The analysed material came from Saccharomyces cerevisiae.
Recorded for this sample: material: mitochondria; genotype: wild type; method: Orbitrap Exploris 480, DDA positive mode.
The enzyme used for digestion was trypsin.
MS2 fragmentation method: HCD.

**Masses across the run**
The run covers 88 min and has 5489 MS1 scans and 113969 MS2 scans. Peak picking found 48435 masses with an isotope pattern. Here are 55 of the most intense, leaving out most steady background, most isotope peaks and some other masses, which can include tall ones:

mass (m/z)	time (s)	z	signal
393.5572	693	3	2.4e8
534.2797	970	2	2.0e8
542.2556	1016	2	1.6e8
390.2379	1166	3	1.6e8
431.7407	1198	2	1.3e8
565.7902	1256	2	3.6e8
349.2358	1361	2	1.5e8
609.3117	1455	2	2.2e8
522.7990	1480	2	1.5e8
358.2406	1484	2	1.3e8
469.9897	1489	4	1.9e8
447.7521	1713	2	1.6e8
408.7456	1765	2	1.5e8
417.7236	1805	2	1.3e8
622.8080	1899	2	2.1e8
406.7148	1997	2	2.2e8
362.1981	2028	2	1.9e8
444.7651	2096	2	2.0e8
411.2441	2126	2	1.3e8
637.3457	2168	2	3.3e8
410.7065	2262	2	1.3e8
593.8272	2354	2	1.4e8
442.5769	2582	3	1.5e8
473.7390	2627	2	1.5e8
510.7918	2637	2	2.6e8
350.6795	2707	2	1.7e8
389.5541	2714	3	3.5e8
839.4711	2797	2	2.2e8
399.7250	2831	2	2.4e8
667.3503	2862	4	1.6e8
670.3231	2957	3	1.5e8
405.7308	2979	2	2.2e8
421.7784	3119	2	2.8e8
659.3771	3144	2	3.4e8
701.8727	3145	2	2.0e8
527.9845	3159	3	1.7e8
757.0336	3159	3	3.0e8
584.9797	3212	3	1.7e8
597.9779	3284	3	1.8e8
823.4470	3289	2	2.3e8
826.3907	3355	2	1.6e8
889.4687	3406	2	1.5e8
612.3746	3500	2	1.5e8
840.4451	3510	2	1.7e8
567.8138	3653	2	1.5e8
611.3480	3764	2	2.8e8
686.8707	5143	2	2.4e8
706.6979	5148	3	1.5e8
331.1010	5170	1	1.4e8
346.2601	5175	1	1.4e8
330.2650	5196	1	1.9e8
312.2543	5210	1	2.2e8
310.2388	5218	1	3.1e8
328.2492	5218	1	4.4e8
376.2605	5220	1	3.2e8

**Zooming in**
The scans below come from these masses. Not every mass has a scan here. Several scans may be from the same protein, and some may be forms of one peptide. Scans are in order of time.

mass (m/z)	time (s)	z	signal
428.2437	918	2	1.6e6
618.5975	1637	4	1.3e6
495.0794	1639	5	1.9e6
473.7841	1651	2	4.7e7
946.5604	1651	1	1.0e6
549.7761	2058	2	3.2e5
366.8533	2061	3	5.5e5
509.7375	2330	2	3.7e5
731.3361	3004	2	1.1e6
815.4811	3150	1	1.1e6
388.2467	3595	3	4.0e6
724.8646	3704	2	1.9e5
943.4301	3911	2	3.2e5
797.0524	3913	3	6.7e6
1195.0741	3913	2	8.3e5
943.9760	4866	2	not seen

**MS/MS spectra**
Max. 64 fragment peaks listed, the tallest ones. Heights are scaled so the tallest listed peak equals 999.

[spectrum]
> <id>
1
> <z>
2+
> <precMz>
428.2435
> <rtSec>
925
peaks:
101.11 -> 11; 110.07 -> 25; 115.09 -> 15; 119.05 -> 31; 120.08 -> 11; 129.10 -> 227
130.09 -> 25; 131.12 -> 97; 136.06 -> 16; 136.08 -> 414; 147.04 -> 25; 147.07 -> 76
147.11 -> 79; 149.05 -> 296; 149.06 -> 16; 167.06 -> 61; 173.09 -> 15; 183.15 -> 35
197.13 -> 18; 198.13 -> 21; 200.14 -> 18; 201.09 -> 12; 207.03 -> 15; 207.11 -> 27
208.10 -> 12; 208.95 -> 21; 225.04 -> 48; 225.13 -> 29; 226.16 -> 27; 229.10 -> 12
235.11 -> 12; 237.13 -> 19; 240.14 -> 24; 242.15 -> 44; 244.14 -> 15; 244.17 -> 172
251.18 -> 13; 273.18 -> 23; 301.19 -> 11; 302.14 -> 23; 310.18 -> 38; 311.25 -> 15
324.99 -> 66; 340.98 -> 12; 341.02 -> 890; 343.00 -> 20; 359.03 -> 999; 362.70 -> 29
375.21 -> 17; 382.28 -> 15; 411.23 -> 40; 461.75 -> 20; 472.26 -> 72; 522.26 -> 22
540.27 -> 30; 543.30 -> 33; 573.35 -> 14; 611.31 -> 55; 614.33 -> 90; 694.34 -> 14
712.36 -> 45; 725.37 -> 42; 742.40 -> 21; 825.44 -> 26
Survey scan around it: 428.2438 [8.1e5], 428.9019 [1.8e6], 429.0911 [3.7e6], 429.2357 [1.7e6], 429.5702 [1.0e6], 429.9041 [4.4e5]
Proposed peptides:
#1 LQAAPMPK (0.90)
Protein: Mitochondrial dicarboxylate transporter (DIC1, Q06143)
Ion assignments: 101.11 imm K; 129.10 y1-H2O; 130.09 y1-NH3; 147.11 y1; 225.13 b2-NH3; 226.16 y2-H2O; 242.15 b2; 244.17 y2; 375.21 y3; 472.26 y4; 543.30 y5; 614.33 y6; 725.37 y7-NH3; 742.40 y7

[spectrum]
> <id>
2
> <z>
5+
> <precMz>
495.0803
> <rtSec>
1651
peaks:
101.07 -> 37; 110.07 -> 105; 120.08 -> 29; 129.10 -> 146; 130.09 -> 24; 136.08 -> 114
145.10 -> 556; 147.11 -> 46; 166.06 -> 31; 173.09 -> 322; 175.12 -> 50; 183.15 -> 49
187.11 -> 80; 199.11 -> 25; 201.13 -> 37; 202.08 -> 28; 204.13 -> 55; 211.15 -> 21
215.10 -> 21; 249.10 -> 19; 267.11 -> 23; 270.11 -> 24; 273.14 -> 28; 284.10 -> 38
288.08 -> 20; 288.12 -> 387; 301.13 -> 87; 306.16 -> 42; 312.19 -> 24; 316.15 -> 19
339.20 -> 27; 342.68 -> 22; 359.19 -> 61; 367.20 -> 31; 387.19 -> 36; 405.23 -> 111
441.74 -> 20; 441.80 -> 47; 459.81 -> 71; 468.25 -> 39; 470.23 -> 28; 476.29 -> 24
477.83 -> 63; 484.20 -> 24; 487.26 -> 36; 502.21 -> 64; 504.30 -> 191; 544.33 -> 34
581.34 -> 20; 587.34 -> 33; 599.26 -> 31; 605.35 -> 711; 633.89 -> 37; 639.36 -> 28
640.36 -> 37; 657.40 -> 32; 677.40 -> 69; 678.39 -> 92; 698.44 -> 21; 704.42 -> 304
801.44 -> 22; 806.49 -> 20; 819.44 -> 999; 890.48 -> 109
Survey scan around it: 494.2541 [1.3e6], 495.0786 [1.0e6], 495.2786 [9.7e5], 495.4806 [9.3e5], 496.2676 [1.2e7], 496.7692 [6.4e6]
Proposed peptides:
#1 YHSNPIEHVKPIHIKPLTYGK (0.99)
Protein: Ubiquinone biosynthesis protein COQ9, mitochondrial (COQ9, Q05779)
Ion assignments: 110.07 imm H; 129.10 y1-H2O; 130.09 y1-NH3; 136.08 imm Y; 147.11 y1; 187.11 y2-NH3; 204.13 y2; 273.14 a2; 301.13 b2; 367.20 y3; 468.25 y4; 484.20 b4-H2O; 502.21 b4; 544.33 y14(3+); 581.34 y5; 587.34 y15(3+); 599.26 b5; 633.89 y11(2+); 657.40 y17(3+); 678.39 y6; 806.49 y7

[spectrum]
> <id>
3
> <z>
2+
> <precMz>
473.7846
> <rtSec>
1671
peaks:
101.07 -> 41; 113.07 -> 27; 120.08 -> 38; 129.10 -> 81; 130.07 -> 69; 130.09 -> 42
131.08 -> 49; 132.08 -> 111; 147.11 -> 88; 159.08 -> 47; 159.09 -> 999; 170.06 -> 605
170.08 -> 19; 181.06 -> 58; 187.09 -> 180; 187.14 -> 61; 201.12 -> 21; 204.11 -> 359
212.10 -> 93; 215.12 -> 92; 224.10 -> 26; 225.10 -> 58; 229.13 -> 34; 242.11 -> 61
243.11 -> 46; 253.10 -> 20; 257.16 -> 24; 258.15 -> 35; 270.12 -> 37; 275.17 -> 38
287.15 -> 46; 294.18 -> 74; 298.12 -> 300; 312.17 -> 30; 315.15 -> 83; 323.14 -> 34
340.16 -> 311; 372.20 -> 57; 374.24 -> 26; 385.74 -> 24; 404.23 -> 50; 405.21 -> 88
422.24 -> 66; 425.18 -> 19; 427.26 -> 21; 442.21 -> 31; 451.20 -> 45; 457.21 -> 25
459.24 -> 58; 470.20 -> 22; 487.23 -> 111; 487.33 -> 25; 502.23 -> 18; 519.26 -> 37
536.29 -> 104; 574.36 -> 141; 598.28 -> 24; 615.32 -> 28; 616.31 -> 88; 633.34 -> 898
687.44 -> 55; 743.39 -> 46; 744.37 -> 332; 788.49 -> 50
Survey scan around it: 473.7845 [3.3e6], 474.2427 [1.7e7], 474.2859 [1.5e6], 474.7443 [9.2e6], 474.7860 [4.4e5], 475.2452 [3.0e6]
Proposed peptides:
#1 GTTLSLVQK (0.90)
Protein: Single-stranded DNA-binding protein RIM1, mitochondrial (RIM1, P32445)
Ion assignments: 101.07 imm Q; 129.10 y1-H2O; 130.09 y1-NH3; 131.08 a2; 147.11 y1; 159.08 b2; 242.11 b3-H2O; 257.16 y2-H2O; 258.15 y2-NH3; 275.17 y2; 374.24 y3; 385.74 y7-H2O(2+); 487.33 y4; 574.36 y5; 687.44 y6; 788.49 y7

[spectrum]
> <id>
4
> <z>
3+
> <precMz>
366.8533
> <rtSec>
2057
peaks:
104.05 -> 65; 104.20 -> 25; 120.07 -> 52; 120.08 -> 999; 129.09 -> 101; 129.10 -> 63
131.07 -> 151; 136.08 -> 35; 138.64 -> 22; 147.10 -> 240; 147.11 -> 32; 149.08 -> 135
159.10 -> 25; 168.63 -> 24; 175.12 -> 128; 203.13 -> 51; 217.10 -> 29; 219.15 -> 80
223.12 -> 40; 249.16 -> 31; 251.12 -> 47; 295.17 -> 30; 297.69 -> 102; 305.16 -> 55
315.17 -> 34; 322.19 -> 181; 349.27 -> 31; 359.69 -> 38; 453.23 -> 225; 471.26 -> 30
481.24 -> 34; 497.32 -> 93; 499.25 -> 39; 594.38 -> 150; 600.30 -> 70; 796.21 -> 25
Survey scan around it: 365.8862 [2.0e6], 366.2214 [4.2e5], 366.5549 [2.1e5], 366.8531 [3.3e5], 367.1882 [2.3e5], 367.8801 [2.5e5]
Proposed peptides:
#1 KEGPSFMFR (0.99)
Protein: Mitochondrial dicarboxylate transporter (DIC1, Q06143)
Ion assignments: 104.05 imm M; 120.08 imm F; 149.08 b3-H2O(2+); 175.12 y1; 305.16 y2-NH3; 315.17 b3; 322.19 y2; 453.23 y3; 471.26 a5; 481.24 b5-H2O; 499.25 b5; 600.30 y4

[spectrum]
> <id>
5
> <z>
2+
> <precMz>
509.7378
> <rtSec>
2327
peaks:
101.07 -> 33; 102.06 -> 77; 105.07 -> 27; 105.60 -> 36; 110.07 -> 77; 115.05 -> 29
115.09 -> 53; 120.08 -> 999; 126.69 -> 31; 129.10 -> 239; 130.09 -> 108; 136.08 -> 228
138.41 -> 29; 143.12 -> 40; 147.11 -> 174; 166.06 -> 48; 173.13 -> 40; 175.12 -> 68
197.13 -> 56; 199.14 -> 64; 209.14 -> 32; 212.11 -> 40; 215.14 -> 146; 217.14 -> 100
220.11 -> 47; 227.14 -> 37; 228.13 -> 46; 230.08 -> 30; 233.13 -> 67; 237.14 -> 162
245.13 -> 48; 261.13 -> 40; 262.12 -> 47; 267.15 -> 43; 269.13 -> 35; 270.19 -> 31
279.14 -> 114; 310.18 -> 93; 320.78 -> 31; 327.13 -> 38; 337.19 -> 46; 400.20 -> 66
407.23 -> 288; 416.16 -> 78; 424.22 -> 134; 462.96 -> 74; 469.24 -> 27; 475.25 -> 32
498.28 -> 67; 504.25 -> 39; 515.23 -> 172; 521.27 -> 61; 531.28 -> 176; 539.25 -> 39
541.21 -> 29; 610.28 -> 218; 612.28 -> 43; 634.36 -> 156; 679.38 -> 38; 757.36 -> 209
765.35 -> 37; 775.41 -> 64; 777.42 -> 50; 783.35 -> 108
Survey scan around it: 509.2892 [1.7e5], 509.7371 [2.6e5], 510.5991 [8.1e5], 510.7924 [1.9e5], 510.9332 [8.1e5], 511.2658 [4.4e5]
Proposed peptides:
#1 GGFFAN(deam)GGYK (0.99)
Protein: Putative mitochondrial carrier protein PET8 (PET8, P38921)
Ion assignments: 115.05 b2; 120.08 imm F; 129.10 y1-H2O; 130.09 y1-NH3; 136.08 imm Y; 147.11 y1; 230.08 int. N(deam)GG; 262.12 b3; 310.18 y2; 424.22 y4; 539.25 y5; 610.28 y6; 757.36 y7

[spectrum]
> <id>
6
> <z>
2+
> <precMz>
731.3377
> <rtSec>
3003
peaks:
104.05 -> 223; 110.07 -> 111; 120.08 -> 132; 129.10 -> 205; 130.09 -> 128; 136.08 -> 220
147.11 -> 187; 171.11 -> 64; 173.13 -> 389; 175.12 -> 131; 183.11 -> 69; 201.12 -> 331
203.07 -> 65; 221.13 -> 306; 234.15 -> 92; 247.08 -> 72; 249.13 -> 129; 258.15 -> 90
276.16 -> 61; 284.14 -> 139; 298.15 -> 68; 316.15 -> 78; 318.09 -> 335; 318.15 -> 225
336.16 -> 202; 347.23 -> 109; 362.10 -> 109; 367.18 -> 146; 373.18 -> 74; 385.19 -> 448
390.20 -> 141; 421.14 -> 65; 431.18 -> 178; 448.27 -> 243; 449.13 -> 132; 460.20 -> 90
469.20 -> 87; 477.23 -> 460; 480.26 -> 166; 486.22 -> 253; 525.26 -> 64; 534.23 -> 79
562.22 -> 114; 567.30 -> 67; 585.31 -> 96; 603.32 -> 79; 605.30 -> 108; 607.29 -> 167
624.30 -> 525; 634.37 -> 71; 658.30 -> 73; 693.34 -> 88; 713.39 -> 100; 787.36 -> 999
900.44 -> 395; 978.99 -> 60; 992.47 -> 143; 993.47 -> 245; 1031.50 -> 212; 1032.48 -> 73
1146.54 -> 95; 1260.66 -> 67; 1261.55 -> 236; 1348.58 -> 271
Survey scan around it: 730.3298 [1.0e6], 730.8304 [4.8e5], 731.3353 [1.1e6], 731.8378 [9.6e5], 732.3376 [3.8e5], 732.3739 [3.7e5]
Proposed peptides:
#1 LSDDMIYFSNEK (0.99)
Protein: Ubiquinone biosynthesis protein COQ9, mitochondrial (COQ9, Q05779)
Ion assignments: 104.05 imm M; 120.08 imm F; 129.10 y1-H2O; 130.09 y1-NH3; 136.08 imm Y; 147.11 y1; 173.13 a2; 183.11 b2-H2O; 201.12 b2; 203.07 int. SD; 247.08 int. DM; 258.15 y2-H2O; 276.16 y2; 316.15 b3; 318.09 int. SDD; 362.10 int. DDM; 390.20 y3; 431.18 b4; 449.13 int. SDDM; 460.20 y4-NH3; 477.23 y4; 562.22 b5; 624.30 y5; 787.36 y6; 900.44 y7; 1031.50 y8; 1261.55 y10; 1348.58 y11

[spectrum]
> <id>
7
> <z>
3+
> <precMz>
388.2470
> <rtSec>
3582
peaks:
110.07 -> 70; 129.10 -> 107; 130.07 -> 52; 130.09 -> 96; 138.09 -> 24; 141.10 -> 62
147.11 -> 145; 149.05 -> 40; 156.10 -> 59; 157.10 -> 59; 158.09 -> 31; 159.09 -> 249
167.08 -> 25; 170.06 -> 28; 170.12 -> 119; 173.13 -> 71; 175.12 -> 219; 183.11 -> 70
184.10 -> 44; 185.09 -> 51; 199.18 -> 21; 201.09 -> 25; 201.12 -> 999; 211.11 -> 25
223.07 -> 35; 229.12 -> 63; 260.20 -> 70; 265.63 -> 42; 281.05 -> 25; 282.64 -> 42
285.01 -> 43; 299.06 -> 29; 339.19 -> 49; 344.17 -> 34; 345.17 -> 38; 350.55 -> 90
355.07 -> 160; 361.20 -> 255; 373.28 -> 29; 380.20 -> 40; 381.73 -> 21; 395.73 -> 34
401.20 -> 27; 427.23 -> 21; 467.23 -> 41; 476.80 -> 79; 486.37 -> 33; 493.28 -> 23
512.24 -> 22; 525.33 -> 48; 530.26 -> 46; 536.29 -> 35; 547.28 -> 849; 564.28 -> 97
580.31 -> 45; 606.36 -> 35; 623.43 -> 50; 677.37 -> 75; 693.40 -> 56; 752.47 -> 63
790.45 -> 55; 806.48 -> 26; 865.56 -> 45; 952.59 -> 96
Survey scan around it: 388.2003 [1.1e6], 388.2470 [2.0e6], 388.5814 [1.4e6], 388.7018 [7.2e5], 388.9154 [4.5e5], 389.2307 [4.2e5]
Proposed peptides:
#1 LPSLEHLLLK (0.99)
Protein: Ubiquinone biosynthesis protein COQ9, mitochondrial (COQ9, Q05779)
Ion assignments: 110.07 imm H; 129.10 y1-H2O; 130.09 y1-NH3; 147.11 y1; 260.20 y2; 339.19 b6(2+); 350.55 y9(3+); 373.28 y3; 395.73 b7(2+); 476.80 y8(2+); 486.37 y4; 525.33 y9(2+); 623.43 y5; 677.37 b6; 752.47 y6; 790.45 b7; 865.56 y7; 952.59 y8

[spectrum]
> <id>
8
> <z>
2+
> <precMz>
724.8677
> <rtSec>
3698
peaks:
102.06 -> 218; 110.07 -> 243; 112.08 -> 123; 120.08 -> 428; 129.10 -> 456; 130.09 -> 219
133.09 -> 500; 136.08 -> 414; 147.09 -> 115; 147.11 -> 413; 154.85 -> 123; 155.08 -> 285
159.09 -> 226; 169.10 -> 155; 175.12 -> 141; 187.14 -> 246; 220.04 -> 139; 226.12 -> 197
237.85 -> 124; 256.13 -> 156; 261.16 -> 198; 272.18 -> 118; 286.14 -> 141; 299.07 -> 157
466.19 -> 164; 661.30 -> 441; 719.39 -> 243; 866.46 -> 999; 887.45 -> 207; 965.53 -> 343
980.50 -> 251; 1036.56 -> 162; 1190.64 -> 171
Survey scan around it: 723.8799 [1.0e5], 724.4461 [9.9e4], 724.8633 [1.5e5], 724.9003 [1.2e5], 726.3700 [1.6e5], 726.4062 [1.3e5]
Proposed peptides:
#1 EEGPAVFFSGVGPR (0.99)
Protein: Putative mitochondrial carrier protein PET8 (PET8, P38921)
Ion assignments: 102.06 a1; 120.08 imm F; 175.12 y1; 226.12 int. GPA; 272.18 y2; 466.19 b5-H2O; 719.39 y7; 866.46 y8; 965.53 y9; 1036.56 y10; 1190.64 y12

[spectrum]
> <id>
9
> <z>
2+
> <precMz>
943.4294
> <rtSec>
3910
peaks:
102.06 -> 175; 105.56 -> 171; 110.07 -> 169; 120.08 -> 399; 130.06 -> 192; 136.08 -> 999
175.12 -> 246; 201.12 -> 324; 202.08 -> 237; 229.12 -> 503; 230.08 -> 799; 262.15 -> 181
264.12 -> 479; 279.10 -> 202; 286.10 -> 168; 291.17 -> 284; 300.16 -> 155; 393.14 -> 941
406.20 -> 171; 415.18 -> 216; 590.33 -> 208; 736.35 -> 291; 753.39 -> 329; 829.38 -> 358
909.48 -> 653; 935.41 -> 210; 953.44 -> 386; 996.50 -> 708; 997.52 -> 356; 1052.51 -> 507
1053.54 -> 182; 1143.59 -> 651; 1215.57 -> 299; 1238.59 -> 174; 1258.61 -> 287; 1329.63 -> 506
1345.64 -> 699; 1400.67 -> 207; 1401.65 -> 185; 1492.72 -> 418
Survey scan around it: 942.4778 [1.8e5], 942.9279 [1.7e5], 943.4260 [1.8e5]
Proposed peptides:
#1 VEADAANYVFERDDGSK (0.90)
Protein: Single-stranded DNA-binding protein RIM1, mitochondrial (RIM1, P32445)
Ion assignments: 102.06 imm E; 120.08 imm F; 136.08 imm Y; 201.12 a2; 229.12 b2; 291.17 y3; 300.16 b3; 406.20 y4; 415.18 b4; 736.35 y13(2+); 829.38 y15(2+); 935.41 y8-H2O; 953.44 y8; 1052.51 y9; 1215.57 y10; 1329.63 y11; 1400.67 y12

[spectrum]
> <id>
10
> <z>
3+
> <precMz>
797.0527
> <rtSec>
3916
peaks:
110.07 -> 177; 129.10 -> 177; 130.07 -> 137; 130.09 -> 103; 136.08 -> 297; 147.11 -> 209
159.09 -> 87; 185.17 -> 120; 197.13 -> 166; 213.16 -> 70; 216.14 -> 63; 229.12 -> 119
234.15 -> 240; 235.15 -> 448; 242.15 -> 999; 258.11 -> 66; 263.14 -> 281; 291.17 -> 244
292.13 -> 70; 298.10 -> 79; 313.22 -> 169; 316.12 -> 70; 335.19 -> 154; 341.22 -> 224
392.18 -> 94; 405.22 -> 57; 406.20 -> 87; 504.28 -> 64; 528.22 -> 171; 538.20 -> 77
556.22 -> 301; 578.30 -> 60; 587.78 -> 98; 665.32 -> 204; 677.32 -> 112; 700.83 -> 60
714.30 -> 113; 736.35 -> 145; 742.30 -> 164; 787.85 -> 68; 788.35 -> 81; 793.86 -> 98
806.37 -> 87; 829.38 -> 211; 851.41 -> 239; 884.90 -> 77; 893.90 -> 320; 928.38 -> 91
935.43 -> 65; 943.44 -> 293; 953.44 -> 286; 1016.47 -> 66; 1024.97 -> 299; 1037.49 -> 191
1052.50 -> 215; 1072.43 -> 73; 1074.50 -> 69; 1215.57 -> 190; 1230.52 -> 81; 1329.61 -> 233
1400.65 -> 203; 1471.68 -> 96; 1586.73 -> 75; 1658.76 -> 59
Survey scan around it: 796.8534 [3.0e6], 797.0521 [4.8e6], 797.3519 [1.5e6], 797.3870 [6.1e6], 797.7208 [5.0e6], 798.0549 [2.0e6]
Relative to scan 9, this peptide measures about 503.29 Da heavier. The two peak together, so the shorter may have broken off the longer in the ion source. Recurring here: scan 9's y4, y8, y9, y10, y11, y12, y13(2+) and y15(2+).
Proposed peptides:
#1 GALVYVEADAANYVFERDDGSK (0.99)
Protein: Single-stranded DNA-binding protein RIM1, mitochondrial (RIM1, P32445)
Ion assignments: 129.10 y1-H2O; 130.09 y1-NH3; 136.08 imm Y; 147.11 y1; 185.17 int. LV-CO; 213.16 int. LV; 216.14 y2-H2O; 229.12 int. VE; 234.15 y2; 235.15 int. VY-CO; 242.15 b3; 258.11 int. ADA; 263.14 int. VY; 291.17 y3; 298.10 int. EAD-H2O; 313.22 a4; 316.12 int. EAD; 341.22 b4; 392.18 int. YVE; 406.20 y4; 504.28 b5; 677.32 y6; 700.83 y12(2+); 736.35 y13(2+); 788.35 y7-H2O; 793.86 y14(2+); 806.37 y7; 829.38 y15(2+); 884.90 y16-H2O(2+); 893.90 y16(2+); 935.43 y8-H2O; 943.44 y17(2+); 953.44 y8; 1024.97 y18(2+); 1052.50 y9; 1074.50 y19(2+); 1215.57 y10; 1329.61 y11; 1400.65 y12; 1471.68 y13

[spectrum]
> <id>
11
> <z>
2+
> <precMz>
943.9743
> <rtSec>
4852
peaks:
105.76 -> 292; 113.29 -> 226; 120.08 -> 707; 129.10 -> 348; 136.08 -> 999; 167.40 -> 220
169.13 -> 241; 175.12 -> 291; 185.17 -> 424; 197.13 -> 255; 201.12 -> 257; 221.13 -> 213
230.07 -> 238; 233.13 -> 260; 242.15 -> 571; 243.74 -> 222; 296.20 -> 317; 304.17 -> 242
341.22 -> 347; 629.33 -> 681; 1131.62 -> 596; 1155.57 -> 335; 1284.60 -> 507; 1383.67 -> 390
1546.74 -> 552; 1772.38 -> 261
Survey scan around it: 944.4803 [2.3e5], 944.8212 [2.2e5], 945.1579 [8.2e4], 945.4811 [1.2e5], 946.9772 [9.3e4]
Compared with scan 10, the neutral mass is about 502.20 Da lighter. Shared peaks include scan 10's b3 and b4. Moved by the same mass: that scan's y6 to 175.12 (y1 here), y7 to 304.17 (y2 here).
Proposed peptides:
#1 GALVYVEADAANYVFER (0.90)
Protein: Single-stranded DNA-binding protein RIM1, mitochondrial (RIM1, P32445)
Ion assignments: 120.08 imm F; 136.08 imm Y; 175.12 y1; 242.15 b3; 304.17 y2; 341.22 b4; 1155.57 y10; 1284.60 y11; 1383.67 y12; 1546.74 y13

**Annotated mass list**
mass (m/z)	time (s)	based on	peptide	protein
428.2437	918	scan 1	LQAAPMPK	DIC1
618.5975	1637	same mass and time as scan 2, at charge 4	YHSNPIEHVKPIHIKPLTYGK	COQ9
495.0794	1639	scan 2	YHSNPIEHVKPIHIKPLTYGK	COQ9
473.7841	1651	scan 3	GTTLSLVQK	RIM1
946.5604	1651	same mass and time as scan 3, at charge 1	GTTLSLVQK	RIM1
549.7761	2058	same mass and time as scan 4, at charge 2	KEGPSFMFR	DIC1
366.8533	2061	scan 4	KEGPSFMFR	DIC1
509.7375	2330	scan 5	GGFFAN(deam)GGYK	PET8
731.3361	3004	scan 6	LSDDMIYFSNEK	COQ9
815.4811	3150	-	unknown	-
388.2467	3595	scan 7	LPSLEHLLLK	COQ9
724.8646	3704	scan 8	EEGPAVFFSGVGPR	PET8
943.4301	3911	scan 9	VEADAANYVFERDDGSK	RIM1
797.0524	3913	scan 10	GALVYVEADAANYVFERDDGSK	RIM1
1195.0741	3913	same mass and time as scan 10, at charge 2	GALVYVEADAANYVFERDDGSK	RIM1
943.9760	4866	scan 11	GALVYVEADAANYVFER	RIM1

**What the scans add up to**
- Scans 1 and 4: 2 peptides of Mitochondrial dicarboxylate transporter (DIC1, Q06143). These scans cover residues 41-48 and 255-263 of its 298 residues.
- Scans 2, 6 and 7: 3 peptides of Ubiquinone biosynthesis protein COQ9, mitochondrial (COQ9, Q05779). These scans cover residues 17-37, 124-133 and 170-181 of its 260 residues.
- Scans 3, 9, 10 and 11: 4 peptides of Single-stranded DNA-binding protein RIM1, mitochondrial (RIM1, P32445). These scans cover residues 81-111 of its 135 residues.
- Scans 5 and 8: 2 peptides of Putative mitochondrial carrier protein PET8 (PET8, P38921). These scans cover residues 36-45 and 237-250 of its 284 residues.